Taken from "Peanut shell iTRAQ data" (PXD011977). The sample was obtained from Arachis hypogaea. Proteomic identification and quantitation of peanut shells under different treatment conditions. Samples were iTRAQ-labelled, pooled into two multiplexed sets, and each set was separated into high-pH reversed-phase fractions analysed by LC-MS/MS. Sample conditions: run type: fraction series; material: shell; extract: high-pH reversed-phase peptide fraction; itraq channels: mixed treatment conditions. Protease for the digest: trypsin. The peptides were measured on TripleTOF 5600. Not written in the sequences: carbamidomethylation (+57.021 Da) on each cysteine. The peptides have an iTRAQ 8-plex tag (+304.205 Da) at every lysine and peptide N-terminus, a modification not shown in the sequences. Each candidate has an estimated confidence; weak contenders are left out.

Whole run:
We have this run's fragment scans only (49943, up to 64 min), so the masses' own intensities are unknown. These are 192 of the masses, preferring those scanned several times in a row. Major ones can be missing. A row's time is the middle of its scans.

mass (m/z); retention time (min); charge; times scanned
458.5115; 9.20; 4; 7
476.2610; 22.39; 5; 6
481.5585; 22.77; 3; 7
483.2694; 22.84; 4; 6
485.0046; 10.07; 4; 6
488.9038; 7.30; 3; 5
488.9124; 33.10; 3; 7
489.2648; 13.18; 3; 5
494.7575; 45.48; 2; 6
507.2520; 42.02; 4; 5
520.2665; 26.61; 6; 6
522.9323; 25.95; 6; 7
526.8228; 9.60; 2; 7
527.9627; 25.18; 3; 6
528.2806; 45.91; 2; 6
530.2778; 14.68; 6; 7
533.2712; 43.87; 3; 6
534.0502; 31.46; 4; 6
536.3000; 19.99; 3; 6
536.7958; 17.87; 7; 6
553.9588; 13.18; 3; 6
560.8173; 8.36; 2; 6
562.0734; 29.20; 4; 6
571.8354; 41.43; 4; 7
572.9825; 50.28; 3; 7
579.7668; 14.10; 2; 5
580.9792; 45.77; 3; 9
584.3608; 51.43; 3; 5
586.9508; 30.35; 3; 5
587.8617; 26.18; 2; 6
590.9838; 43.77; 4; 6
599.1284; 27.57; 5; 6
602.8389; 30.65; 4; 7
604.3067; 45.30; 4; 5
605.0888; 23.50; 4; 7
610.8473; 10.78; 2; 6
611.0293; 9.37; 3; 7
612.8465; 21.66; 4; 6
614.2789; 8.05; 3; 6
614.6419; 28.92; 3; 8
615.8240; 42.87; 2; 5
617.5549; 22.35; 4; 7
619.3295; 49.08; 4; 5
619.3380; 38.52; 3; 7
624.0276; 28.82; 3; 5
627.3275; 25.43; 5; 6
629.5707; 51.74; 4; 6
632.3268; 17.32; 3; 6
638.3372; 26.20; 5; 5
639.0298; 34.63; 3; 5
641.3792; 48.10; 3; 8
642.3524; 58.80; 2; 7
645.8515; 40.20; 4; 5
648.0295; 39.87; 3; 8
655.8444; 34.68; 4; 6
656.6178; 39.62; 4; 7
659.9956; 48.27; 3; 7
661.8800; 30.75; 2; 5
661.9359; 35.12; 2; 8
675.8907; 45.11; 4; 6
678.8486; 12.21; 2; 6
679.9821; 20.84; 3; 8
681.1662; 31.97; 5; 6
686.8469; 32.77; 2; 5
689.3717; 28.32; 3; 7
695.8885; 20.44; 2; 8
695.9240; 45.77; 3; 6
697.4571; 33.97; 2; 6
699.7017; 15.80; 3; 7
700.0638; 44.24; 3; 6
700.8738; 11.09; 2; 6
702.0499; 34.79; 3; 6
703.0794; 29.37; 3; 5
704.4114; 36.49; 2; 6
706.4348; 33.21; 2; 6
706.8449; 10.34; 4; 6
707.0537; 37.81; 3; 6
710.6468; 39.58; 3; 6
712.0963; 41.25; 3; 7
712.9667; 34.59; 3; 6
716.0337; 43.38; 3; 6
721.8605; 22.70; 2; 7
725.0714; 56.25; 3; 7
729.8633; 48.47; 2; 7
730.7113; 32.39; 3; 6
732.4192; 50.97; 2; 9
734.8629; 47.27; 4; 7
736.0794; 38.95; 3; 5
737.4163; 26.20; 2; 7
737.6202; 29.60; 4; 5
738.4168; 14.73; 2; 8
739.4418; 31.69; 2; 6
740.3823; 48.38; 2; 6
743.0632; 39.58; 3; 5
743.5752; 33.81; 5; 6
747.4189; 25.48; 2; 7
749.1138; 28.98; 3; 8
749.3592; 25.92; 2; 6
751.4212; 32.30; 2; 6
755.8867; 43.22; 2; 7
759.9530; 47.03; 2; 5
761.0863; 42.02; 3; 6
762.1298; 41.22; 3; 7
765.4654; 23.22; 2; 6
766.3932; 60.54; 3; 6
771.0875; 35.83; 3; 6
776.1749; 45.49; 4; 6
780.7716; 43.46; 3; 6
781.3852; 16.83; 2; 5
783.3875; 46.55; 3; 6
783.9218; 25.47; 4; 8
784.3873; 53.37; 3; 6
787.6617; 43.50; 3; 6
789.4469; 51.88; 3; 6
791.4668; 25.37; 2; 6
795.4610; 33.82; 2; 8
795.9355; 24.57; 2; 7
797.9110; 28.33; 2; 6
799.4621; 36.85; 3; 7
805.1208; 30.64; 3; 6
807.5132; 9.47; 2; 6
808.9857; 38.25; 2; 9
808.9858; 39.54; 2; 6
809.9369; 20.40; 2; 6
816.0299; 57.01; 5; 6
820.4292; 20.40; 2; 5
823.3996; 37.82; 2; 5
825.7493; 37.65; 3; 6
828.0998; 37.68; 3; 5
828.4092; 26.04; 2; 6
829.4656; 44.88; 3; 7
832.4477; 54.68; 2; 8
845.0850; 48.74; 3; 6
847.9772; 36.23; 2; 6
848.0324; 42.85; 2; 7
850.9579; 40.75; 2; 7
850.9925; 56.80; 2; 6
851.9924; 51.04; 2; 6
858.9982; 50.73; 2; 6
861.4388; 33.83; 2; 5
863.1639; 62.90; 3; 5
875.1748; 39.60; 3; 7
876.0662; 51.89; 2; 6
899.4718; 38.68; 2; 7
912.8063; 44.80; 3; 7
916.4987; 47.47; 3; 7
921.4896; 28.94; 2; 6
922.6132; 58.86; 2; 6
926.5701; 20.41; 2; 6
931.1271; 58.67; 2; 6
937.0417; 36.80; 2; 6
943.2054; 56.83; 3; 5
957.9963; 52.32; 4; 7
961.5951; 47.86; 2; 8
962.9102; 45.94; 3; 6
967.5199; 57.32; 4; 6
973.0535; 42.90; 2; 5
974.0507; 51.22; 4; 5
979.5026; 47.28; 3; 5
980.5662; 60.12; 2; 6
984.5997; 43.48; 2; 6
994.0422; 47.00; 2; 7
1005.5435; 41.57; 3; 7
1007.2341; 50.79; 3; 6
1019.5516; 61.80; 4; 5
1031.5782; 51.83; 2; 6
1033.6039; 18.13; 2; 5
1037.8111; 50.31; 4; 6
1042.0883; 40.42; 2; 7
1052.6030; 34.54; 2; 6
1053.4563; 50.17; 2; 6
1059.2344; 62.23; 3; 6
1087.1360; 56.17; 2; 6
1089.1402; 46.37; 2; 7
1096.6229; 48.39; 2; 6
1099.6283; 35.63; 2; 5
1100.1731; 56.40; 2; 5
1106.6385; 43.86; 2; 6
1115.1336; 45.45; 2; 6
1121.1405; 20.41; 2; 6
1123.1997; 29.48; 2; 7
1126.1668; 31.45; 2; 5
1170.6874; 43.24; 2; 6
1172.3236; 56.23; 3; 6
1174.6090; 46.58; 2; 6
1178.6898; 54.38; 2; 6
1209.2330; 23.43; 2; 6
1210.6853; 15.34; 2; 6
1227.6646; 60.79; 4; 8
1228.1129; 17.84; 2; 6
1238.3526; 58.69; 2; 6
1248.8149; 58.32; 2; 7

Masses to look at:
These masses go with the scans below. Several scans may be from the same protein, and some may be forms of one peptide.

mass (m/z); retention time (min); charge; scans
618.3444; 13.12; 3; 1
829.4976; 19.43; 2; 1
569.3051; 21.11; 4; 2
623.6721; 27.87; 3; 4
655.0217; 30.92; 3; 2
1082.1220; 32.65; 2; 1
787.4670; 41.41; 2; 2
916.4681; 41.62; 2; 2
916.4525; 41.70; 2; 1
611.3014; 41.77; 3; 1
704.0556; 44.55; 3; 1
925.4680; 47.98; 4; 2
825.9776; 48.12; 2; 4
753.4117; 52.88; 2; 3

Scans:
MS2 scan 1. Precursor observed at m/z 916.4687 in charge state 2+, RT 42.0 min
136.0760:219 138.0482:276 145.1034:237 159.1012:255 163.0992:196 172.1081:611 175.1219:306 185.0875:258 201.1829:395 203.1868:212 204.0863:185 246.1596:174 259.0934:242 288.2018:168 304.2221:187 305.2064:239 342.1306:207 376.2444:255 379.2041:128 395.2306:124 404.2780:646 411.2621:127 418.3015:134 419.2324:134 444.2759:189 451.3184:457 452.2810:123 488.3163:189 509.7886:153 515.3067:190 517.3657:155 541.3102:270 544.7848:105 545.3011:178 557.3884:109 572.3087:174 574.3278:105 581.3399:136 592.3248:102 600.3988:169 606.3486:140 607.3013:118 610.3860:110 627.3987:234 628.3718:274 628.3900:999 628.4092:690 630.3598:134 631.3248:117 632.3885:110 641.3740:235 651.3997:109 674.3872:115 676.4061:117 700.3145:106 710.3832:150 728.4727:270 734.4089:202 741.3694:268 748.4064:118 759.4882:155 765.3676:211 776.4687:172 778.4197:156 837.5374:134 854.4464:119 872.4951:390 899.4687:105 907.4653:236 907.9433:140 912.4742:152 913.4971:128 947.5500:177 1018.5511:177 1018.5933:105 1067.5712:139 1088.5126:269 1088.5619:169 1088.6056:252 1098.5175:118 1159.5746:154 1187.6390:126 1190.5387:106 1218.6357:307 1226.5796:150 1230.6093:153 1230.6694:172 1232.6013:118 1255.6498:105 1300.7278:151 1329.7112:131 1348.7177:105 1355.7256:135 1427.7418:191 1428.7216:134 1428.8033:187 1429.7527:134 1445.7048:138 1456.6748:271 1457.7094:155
Shortlist:
- ATEQWFASVEGFR	90%
Annotation: 175.1219 [y1]; 376.2444 [b1]; 379.2041 [y3]; 606.3486 [b3]; 734.4089 [b4]; 907.4653 [precursor-H2O²⁺]; 907.9433 [precursor-NH3²⁺]; 912.4742 [y8]; 1098.5175 [y9]; 1226.5796 [y10]; 1456.6748 [y12]

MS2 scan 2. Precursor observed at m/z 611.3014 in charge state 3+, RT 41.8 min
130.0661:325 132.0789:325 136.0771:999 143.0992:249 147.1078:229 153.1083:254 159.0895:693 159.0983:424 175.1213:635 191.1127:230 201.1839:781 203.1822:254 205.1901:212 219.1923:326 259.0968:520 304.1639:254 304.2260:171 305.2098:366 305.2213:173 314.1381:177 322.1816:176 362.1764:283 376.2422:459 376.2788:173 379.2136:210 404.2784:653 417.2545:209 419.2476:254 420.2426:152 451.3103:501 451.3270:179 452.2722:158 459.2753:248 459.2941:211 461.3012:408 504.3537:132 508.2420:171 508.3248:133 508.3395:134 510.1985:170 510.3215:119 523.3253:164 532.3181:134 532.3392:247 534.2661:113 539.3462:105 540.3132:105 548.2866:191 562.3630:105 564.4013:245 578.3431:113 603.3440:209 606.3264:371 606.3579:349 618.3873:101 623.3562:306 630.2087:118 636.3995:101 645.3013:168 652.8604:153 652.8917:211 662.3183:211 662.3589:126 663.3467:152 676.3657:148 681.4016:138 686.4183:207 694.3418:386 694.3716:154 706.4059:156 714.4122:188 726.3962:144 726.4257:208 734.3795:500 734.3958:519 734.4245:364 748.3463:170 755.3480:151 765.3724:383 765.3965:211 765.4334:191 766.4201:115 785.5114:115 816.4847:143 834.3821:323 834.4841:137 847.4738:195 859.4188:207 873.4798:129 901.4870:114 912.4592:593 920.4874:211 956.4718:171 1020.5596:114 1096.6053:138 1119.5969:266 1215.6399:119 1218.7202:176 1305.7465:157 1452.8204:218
The same neutral mass as scan 1, at another charge and at about the same time. The peaks in common include scan 1's b4, y1, y3 and y8.
Shortlist:
- ATEQWFASVEGFR	99%
Annotation: 159.0895 [imm W]; 175.1213 [y1]; 304.1639 [y5²⁺]; 322.1816 [y2]; 362.1764 [y3-NH3]; 379.2136 [y3]; 459.2941 [b2-H2O]; 508.2420 [y4]; 578.3431 [a3]; 694.3418 [y6]; 706.4059 [a4]; 734.3958 [b4]; 765.3965 [y7]; 912.4592 [y8]; 920.4874 [b5]

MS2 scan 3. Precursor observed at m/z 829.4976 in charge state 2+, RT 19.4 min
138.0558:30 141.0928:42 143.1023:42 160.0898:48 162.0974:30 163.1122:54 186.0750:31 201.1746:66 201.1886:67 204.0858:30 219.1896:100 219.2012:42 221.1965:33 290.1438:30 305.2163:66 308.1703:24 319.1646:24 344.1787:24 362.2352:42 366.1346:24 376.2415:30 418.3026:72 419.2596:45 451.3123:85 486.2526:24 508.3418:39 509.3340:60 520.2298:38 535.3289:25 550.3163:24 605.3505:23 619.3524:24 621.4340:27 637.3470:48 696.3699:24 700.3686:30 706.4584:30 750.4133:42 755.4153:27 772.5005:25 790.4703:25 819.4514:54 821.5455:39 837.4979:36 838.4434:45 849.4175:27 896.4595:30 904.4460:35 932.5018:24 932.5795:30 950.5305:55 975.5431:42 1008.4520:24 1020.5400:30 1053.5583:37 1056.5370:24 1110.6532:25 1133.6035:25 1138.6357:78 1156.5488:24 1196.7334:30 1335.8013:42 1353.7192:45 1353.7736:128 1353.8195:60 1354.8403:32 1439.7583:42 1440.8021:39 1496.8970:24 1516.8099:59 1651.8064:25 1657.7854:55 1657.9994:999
Shortlist:
- GTSSLSLSLGK	90%
Annotation: 305.2163 [intact tag]; 362.2352 [b1]; 451.3123 [y1]; 508.3418 [y2]; 550.3163 [b3]; 621.4340 [y3]; 637.3470 [b4]; 819.4514 [b6-H2O]; 821.5455 [y5]; 1657.9994 [precursor]

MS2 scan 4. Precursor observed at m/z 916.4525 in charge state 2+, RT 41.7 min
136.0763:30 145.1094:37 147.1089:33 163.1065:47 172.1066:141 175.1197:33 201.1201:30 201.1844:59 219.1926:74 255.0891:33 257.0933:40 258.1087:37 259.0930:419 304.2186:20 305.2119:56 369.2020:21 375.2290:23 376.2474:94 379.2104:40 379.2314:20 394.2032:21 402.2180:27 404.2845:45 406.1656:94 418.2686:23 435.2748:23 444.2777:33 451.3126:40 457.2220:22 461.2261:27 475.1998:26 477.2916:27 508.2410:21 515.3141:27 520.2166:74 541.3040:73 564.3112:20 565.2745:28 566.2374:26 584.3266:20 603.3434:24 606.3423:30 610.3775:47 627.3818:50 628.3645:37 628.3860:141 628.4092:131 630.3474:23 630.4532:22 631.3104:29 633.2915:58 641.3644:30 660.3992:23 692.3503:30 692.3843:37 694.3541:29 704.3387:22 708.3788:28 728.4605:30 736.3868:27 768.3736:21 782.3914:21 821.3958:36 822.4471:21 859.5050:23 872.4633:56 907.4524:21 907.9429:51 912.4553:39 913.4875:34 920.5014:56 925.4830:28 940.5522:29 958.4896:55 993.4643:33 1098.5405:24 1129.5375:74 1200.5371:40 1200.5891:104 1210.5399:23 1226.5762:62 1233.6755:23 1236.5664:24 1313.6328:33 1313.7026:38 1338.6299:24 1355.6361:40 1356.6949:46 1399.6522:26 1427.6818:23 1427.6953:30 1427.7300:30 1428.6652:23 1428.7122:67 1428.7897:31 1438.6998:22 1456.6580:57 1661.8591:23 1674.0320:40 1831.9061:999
Same neutral mass as scan 2, in a different charge state and at about the same time. The peaks in common include that scan's y1, y3, y6 and y8.
Shortlist:
- ATEQWFASVEGFR	90%
Annotation: 175.1197 [y1]; 305.2119 [intact tag]; 376.2474 [b1]; 379.2104 [y3]; 477.2916 [b2]; 606.3423 [b3]; 694.3541 [y6]; 907.4524 [precursor-H2O²⁺]; 907.9429 [precursor-NH3²⁺]; 912.4553 [y8]; 1098.5405 [y9]; 1226.5762 [y10]; 1338.6299 [y11-NH3]; 1355.6361 [y11]; 1438.6998 [y12-H2O]; 1456.6580 [y12]

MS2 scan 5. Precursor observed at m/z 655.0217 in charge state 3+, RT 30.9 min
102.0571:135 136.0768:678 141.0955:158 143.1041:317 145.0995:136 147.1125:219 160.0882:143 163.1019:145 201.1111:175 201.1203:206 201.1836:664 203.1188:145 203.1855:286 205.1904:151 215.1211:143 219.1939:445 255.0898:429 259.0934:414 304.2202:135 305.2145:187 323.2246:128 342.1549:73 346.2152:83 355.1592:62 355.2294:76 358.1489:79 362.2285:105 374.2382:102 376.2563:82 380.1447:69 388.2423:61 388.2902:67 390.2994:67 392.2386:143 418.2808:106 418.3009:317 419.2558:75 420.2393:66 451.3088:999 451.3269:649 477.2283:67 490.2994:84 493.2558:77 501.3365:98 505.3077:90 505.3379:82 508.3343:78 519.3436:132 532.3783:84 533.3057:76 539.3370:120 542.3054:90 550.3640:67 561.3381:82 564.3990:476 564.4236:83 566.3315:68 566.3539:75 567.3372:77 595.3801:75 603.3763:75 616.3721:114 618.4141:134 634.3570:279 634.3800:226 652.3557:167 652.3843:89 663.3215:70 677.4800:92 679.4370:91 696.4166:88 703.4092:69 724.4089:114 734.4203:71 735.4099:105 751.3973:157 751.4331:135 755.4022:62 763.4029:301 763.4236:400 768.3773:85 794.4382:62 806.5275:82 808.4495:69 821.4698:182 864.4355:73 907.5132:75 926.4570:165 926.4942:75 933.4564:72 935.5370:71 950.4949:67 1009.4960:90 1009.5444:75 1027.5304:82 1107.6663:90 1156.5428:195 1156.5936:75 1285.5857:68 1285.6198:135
Shortlist:
- SPYVIFMPEGSK	99%
Annotation: 136.0768 [imm Y]; 305.2145 [intact tag]; 392.2386 [b1]; 451.3269 [y1]; 595.3801 [y3]; 634.3570 [b3-H2O]; 652.3557 [b3]; 724.4089 [y4]; 751.4331 [b4]; 821.4698 [y5]

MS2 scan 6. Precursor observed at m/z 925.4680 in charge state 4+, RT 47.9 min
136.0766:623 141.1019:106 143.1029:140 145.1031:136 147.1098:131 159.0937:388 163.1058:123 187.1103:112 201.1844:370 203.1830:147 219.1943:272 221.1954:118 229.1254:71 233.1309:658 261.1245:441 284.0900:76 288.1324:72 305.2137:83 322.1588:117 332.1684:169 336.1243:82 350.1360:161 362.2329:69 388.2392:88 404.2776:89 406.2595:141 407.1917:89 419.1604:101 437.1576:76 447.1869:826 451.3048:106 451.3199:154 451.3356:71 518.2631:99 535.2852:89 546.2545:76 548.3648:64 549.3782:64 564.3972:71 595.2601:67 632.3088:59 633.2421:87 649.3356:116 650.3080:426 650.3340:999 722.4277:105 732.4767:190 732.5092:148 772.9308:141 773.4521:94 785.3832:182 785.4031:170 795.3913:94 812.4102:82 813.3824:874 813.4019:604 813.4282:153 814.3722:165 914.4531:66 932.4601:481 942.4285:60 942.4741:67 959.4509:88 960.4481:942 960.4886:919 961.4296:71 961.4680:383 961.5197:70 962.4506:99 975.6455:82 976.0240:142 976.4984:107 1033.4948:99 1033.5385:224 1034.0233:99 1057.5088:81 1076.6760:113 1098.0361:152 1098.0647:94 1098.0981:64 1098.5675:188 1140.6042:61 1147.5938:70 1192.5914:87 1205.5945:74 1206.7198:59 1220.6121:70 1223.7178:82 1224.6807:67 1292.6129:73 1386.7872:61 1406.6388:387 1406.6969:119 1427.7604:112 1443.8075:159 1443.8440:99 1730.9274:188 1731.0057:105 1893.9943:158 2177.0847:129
Shortlist:
- TEDYFPYADVENGYWTGYFTSRPAIK	99%
Annotation: 136.0766 [imm Y]; 159.0937 [imm W]; 305.2137 [intact tag]; 350.1360 [internal-YAD]; 406.2595 [b1]; 447.1869 [internal-PYAD]; 451.3199 [y1]; 546.2545 [internal-PYADV]; 564.3972 [y2]; 632.3088 [b3-H2O]; 650.3340 [b3]; 722.4277 [y10²⁺]; 772.9308 [y11²⁺]; 795.3913 [b4-H2O]; 813.4019 [b4]; 932.4601 [a5]; 960.4481 [b5]; 976.0240 [y14²⁺]; 1057.5088 [b6]; 1076.6760 [y7]; 1206.7198 [y8-NH3]; 1223.7178 [y8]; 1386.7872 [y9]; 1406.6388 [b9]; 1443.8440 [y10]; 1730.9274 [y12]; 1893.9943 [y13]; 2177.0847 [y16-NH3]

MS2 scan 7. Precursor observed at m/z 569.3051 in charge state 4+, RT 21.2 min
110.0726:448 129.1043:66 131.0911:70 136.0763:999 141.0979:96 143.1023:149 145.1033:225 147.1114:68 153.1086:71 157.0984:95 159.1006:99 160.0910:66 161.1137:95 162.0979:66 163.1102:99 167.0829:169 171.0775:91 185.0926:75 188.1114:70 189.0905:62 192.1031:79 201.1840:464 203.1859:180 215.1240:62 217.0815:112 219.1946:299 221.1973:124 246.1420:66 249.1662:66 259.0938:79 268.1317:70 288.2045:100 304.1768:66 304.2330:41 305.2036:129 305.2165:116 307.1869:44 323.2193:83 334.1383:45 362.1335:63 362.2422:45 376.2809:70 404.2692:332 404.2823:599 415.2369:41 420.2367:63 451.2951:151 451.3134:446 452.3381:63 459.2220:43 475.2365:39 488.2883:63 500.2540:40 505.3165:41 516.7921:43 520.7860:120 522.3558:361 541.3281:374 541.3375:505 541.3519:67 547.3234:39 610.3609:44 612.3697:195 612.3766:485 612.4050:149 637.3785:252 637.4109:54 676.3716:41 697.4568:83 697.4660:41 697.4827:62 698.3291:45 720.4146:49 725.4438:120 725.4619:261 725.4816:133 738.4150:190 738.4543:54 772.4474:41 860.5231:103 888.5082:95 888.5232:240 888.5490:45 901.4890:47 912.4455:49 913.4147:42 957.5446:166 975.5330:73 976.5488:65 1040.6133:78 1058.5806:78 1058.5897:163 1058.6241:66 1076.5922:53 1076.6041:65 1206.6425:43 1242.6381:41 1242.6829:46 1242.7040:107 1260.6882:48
Shortlist:
- VHALYSTPSIYTDAK	99%
Annotation: 110.0726 [imm H]; 136.0763 [imm Y]; 157.0984 [internal-PS-CO]; 167.0829 [internal-PS-H2O]; 185.0926 [internal-PS]; 217.0815 [internal-TD]; 376.2809 [a1]; 404.2823 [b1]; 451.3134 [y1]; 488.2883 [b6²⁺]; 522.3558 [y2]; 541.3375 [b2]; 612.3766 [b3]; 637.3785 [y3]; 697.4660 [a4]; 720.4146 [y4-H2O]; 725.4619 [b4]; 860.5231 [a5]; 888.5232 [b5]; 901.4890 [y5]; 957.5446 [b6-H2O]; 1058.5897 [b7-H2O]; 1076.6041 [b7]; 1242.6829 [b9-H2O]; 1260.6882 [b9]

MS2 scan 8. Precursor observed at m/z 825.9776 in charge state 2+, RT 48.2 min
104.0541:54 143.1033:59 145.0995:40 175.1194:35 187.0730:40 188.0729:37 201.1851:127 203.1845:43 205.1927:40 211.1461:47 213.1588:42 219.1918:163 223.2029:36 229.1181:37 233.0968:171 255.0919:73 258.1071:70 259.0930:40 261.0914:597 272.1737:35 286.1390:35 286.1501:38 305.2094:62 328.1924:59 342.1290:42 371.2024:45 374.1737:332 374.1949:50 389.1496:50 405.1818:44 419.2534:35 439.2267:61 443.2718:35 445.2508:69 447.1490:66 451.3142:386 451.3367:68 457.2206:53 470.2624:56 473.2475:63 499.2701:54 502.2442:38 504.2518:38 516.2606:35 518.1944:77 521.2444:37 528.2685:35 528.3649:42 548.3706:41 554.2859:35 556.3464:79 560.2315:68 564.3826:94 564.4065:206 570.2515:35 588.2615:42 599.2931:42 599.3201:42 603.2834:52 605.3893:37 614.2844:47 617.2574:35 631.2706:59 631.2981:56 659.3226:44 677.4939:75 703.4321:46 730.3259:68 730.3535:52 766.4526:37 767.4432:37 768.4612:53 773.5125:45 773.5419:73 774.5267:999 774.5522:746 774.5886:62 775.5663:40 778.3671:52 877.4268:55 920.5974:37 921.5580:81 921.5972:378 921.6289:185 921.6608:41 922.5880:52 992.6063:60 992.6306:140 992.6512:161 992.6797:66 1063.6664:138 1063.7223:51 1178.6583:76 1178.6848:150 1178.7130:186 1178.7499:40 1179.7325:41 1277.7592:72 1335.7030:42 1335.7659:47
Shortlist: no reliable match

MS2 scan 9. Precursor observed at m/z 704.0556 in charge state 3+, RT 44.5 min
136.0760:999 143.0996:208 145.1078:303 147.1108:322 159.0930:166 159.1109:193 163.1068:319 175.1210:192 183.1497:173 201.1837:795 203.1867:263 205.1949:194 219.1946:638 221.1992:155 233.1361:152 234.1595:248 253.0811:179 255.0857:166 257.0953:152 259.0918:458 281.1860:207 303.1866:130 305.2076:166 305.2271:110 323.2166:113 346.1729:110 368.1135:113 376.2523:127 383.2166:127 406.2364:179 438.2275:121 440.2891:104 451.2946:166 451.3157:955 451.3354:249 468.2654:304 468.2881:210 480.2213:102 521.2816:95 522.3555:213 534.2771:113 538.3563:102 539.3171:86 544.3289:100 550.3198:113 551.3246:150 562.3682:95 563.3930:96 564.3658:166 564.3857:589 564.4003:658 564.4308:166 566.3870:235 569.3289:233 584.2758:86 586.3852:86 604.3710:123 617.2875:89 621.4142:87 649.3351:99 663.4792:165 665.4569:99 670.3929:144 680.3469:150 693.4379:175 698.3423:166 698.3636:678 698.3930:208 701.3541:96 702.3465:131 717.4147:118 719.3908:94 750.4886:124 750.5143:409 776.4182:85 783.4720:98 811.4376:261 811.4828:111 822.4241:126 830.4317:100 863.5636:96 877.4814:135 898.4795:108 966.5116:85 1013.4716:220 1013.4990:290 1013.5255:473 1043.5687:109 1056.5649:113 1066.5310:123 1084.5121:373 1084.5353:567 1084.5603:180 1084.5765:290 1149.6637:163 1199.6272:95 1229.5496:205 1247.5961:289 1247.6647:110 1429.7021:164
Shortlist:
- YTELSDAYLSVLK	99%
Annotation: 136.0760 [imm Y]; 440.2891 [a1]; 451.3157 [y1]; 564.4003 [y2]; 569.3289 [b2]; 663.4792 [y3]; 680.3469 [b3-H2O]; 698.3636 [b3]; 698.3930 [precursor-NH3³⁺]; 750.5143 [y4]; 811.4376 [b4]; 898.4795 [b5]; 1013.4990 [b6]; 1066.5310 [b7-H2O]; 1084.5353 [b7]; 1247.5961 [b8]; 1429.7021 [b10-H2O]

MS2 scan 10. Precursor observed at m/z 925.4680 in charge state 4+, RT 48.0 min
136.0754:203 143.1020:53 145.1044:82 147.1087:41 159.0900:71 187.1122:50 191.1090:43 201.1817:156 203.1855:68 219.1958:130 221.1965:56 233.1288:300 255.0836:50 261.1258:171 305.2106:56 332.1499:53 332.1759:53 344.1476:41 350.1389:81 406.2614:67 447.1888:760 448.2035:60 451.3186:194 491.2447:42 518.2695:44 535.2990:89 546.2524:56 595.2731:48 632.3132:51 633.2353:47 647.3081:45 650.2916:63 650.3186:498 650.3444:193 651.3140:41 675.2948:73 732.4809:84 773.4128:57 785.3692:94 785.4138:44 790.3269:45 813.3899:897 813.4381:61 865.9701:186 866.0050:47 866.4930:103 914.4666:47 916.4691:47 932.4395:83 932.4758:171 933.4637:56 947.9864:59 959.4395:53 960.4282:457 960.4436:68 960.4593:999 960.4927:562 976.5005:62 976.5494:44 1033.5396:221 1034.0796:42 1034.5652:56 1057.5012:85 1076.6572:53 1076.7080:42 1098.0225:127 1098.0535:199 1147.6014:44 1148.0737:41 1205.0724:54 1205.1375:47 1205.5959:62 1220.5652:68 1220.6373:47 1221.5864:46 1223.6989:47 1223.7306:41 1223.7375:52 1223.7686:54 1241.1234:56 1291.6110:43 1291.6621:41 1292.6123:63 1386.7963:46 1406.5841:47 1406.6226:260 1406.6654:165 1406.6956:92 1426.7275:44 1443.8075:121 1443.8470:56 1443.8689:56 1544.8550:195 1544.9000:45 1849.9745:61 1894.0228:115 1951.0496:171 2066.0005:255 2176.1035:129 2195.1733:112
Same precursor as scan 6 and at about the same time. Shared peaks include scan 6's b5, b6, b9, y1, y7, y8, y9 and y13.
Shortlist:
- TEDYFPYADVENGYWTGYFTSRPAIK	99%
Annotation: 136.0754 [imm Y]; 159.0900 [imm W]; 305.2106 [intact tag]; 406.2614 [b1]; 451.3186 [y1]; 535.2990 [b2]; 546.2524 [internal-PYADV]; 632.3132 [b3-H2O]; 650.3186 [b3]; 675.2948 [internal-PYADVE]; 732.4809 [y4]; 813.3899 [b4]; 865.9701 [y12²⁺]; 960.4593 [b5]; 1057.5012 [b6]; 1076.6572 [y7]; 1220.5652 [b7]; 1223.7375 [y8]; 1291.6110 [b8]; 1292.6123 [b8 isotope]; 1386.7963 [y9]; 1406.6226 [b9]; 1443.8075 [y10]; 1544.8550 [y11]; 1894.0228 [y13]; 1951.0496 [y14]; 2176.1035 [y16-H2O]

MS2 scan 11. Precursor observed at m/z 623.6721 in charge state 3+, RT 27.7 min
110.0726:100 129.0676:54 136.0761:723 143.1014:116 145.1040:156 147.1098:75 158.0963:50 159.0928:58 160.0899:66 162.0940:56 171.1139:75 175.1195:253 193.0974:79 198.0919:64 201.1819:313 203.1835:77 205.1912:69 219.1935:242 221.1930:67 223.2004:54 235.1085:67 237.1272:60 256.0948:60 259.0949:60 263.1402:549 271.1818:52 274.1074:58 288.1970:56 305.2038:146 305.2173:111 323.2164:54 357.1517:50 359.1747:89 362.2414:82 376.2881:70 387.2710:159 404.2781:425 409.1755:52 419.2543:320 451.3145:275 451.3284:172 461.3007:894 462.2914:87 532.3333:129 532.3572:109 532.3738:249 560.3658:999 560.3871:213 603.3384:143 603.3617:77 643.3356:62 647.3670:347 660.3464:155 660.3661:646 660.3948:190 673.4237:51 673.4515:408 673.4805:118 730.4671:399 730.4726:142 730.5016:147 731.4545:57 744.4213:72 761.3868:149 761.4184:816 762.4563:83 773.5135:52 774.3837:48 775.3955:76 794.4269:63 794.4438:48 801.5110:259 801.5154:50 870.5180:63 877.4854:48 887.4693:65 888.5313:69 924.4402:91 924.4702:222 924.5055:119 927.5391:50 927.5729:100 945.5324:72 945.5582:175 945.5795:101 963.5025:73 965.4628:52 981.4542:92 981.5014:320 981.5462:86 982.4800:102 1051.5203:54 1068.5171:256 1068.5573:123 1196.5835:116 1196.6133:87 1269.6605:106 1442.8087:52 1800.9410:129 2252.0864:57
Shortlist:
- VGVLGASGYTGSEVLR	99%
Annotation: 136.0761 [imm Y]; 171.1139 [internal-LG]; 175.1195 [y1]; 271.1818 [y2-NH3]; 288.1970 [y2]; 376.2881 [a1]; 387.2710 [y3]; 404.2781 [b1]; 461.3007 [b2]; 532.3738 [a3]; 560.3658 [b3]; 603.3384 [y5]; 643.3356 [y6-NH3]; 660.3661 [y6]; 673.4515 [b4]; 730.4726 [b5]; 761.4184 [y7]; 773.5135 [a6]; 801.5154 [b6]; 870.5180 [b7-H2O]; 888.5313 [b7]; 924.4702 [y8]; 927.5729 [b8-H2O]; 945.5582 [b8]; 963.5025 [y9-H2O]; 981.5014 [y9]; 1051.5203 [y10-NH3]; 1068.5171 [y10]; 1196.5835 [y12]

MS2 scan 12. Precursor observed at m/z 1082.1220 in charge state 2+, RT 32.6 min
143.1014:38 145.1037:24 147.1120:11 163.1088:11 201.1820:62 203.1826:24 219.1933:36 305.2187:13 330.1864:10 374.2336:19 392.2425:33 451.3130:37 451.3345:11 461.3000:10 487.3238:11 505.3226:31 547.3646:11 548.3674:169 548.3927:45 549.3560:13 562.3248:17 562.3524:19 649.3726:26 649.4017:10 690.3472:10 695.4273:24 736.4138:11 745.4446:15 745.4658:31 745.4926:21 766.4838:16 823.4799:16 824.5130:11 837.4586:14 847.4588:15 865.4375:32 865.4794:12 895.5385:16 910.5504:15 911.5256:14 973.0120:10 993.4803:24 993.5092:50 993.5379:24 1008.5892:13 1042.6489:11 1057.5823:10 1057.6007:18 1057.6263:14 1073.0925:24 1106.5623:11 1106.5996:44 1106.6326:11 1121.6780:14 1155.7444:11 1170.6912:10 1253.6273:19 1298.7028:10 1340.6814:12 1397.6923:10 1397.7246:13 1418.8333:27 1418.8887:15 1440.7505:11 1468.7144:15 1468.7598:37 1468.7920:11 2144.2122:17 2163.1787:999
Shortlist:
- SLGSSEQIFSGAFPK	99%
Annotation: 392.2425 [b1]; 451.3130 [y1]; 487.3238 [b2-H2O]; 505.3226 [b2]; 548.3674 [y2]; 562.3524 [b3]; 649.3726 [b4]; 695.4273 [y3]; 736.4138 [b5]; 766.4838 [y4]; 847.4588 [b6-H2O]; 993.5092 [b7]; 1057.6007 [y7]; 1073.0925 [precursor-H2O²⁺]; 1106.5996 [b8]; 1170.6912 [y8]; 1340.6814 [b10]; 1397.7246 [b11]; 1440.7505 [a12]; 1468.7598 [b12]; 2163.1787 [precursor]

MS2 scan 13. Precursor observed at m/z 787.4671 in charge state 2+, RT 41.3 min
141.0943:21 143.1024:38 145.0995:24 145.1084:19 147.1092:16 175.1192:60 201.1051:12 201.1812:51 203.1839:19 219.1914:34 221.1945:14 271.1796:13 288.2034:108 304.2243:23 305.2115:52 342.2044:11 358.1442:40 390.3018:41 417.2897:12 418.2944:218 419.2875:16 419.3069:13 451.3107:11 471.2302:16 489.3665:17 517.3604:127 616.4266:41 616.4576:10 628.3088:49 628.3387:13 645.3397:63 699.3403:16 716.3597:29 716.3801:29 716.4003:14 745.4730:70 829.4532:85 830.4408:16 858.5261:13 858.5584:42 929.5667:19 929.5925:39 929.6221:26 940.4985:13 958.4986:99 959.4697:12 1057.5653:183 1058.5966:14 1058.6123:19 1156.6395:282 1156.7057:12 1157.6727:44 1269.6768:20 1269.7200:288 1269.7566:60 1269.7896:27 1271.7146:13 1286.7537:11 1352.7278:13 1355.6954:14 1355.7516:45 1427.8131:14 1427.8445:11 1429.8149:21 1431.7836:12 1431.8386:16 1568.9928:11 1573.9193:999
Shortlist:
- LVVELAPMEIR	99%
Annotation: 175.1192 [y1]; 271.1796 [y2-NH3]; 288.2034 [y2]; 305.2115 [intact tag]; 358.1442 [internal-PME]; 390.3018 [a1]; 418.2944 [b1]; 489.3665 [a2]; 517.3604 [b2]; 616.4266 [b3]; 628.3088 [y5-NH3]; 645.3397 [y5]; 699.3403 [y6-NH3]; 716.3801 [y6]; 745.4730 [b4]; 829.4532 [y7]; 858.5584 [b5]; 929.5925 [b6]; 940.4985 [y8-H2O]; 958.4986 [y8]; 1057.5653 [y9]; 1156.6395 [y10]; 1157.6727 [b8]; 1286.7537 [b9]; 1573.9193 [precursor]

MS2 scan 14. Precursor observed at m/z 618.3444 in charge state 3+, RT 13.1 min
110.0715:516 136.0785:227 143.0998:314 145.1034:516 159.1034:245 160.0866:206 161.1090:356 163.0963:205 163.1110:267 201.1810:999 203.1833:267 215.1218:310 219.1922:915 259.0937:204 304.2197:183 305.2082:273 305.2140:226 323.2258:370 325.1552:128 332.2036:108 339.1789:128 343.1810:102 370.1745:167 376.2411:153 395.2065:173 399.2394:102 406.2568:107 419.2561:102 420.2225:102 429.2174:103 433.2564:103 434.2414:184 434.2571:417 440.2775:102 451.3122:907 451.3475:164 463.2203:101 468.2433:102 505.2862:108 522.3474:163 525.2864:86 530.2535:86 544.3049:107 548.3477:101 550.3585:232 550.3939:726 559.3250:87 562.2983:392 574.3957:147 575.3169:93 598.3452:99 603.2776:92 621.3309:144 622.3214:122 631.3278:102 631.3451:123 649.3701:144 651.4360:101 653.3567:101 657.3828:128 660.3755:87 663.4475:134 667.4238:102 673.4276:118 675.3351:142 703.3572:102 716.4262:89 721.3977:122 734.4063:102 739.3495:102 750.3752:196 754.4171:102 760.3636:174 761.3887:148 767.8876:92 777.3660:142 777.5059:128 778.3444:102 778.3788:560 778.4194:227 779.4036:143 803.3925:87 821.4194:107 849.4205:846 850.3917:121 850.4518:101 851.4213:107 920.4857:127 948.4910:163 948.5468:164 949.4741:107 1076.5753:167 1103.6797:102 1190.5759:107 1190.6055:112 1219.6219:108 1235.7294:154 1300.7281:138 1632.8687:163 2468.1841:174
Shortlist:
- EQSEAVQNIVK	99%
Annotation: 305.2140 [intact tag]; 406.2568 [a1]; 434.2571 [b1]; 451.3122 [y1]; 544.3049 [b2-H2O]; 550.3939 [y2]; 631.3278 [b3-H2O]; 760.3636 [b4-H2O]; 777.5059 [y4]; 778.3788 [b4]; 849.4205 [b5]; 948.4910 [b6]; 1190.6055 [b8]

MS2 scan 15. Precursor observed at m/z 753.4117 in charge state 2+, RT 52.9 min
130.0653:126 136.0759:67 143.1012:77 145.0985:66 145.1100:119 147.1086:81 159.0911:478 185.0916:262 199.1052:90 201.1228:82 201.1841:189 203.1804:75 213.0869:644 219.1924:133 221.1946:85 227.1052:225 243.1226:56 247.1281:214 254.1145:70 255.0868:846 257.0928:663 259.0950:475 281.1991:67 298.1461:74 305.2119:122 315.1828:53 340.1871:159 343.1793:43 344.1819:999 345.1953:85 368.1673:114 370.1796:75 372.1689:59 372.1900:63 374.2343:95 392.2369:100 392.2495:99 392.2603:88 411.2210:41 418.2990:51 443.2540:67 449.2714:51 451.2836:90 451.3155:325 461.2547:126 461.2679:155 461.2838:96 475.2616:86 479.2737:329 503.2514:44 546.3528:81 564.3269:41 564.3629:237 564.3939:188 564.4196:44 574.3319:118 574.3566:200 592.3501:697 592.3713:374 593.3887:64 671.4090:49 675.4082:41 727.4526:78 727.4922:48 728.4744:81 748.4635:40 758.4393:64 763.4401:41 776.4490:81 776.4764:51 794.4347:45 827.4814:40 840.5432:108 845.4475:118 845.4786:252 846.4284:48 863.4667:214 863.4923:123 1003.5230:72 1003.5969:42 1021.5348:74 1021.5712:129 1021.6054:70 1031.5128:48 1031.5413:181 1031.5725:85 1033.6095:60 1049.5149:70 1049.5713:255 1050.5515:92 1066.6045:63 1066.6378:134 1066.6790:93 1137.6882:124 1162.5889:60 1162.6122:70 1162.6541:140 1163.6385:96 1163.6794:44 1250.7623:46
Shortlist:
- SSLPSSWIPDL	99%
Annotation: 159.0911 [imm W]; 247.1281 [y2]; 305.2119 [intact tag]; 344.1819 [y3]; 392.2495 [b1]; 451.2836 [a2]; 461.2679 [b2-H2O]; 479.2737 [b2]; 564.3629 [a3]; 574.3566 [b3-H2O]; 592.3713 [b3]; 671.4090 [b4-H2O]; 758.4393 [b5-H2O]; 776.4490 [b5]; 845.4786 [b6-H2O]; 863.4667 [b6]; 1021.5712 [a7]; 1031.5413 [b7-H2O]; 1049.5713 [b7]; 1162.6541 [b8]

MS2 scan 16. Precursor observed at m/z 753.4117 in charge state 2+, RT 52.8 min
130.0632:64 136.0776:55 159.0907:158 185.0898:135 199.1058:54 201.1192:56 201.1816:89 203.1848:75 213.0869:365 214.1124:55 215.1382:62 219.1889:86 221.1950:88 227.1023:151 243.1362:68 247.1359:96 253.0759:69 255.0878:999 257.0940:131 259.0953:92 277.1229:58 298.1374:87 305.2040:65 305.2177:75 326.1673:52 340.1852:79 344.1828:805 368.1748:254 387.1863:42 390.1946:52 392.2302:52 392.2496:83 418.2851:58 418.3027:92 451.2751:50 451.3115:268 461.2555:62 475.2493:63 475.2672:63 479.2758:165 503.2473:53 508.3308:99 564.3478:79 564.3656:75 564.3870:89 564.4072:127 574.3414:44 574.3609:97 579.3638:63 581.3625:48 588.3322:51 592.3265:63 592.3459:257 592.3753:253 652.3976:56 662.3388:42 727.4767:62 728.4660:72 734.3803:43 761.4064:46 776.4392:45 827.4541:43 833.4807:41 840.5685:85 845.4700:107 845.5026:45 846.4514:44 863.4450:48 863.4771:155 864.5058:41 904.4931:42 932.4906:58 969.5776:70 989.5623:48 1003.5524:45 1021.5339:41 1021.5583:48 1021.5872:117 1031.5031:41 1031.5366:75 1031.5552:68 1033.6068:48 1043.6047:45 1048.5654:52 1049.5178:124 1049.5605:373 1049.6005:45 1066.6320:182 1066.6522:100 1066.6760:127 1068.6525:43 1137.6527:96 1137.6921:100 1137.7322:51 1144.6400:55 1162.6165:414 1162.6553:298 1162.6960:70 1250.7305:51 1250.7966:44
Same precursor as scan 15 and at about the same time. The peaks in common include scan 15's b1, b2, b5, b6, b7, b8 and y3.
Shortlist:
- SSLPSSWIPDL	99%
Annotation: 159.0907 [imm W]; 326.1673 [y3-H2O]; 344.1828 [y3]; 392.2496 [b1]; 451.2751 [a2]; 479.2758 [b2]; 564.3656 [a3]; 574.3414 [b3-H2O]; 776.4392 [b5]; 845.4700 [b6-H2O]; 863.4771 [b6]; 1031.5552 [b7-H2O]; 1049.5605 [b7]; 1144.6400 [b8-H2O]; 1162.6553 [b8]

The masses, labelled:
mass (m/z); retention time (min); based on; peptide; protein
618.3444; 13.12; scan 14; EQSEAVQNIVK; Alpha-mannosidase (A0A444XWI3)
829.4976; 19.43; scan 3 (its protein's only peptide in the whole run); GTSSLSLSLGK; Protein EXORDIUM (A0A445C9I2) (rests on one peptide)
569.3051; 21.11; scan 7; VHALYSTPSIYTDAK; Alpha-mannosidase (A0A444XWI3)
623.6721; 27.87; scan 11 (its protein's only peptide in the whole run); VGVLGASGYTGSEVLR; Semialdehyde dehydrogenase NAD-binding domain-containing protein (A0A445B796) (rests on one peptide)
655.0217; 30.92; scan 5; SPYVIFMPEGSK; CTP synthase (A0A445EUK3)
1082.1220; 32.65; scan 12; SLGSSEQIFSGAFPK; Alpha-mannosidase (A0A444XWI3) (or a close relative)
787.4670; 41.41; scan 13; LVVELAPMEIR; Alpha-mannosidase (A0A444XWI3)
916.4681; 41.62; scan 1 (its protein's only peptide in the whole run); ATEQWFASVEGFR; isoleucine--tRNA ligase (A0A444XGX6) (rests on one peptide)
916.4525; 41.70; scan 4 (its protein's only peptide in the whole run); ATEQWFASVEGFR; isoleucine--tRNA ligase (A0A444XGX6) (rests on one peptide)
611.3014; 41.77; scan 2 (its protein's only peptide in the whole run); ATEQWFASVEGFR; isoleucine--tRNA ligase (A0A444XGX6) (rests on one peptide)
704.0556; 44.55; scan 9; YTELSDAYLSVLK; CTP synthase (A0A445EUK3)
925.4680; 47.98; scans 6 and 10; TEDYFPYADVENGYWTGYFTSRPAIK; Alpha-mannosidase (A0A444XWI3)
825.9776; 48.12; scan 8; unknown; -
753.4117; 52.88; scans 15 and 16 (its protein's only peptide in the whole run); SSLPSSWIPDL; Uncharacterized protein (A0A445EV04) (rests on one peptide)

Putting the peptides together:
- Scans 5 and 9: 2 peptides of CTP synthase (Ahy_A01g004014, A0A445EUK3). These scans cover residues 352-364 and 475-486 of its 645 residues.
- Scans 6, 7, 10, 12, 13 and 14: 5 peptides of Alpha-mannosidase (Ahy_B08g089041, A0A444XWI3). These scans cover residues 154-164, 267-281, 367-381, 392-417 and 1037-1047 of its 1055 residues. 1 of the peptides could also come from a close relative.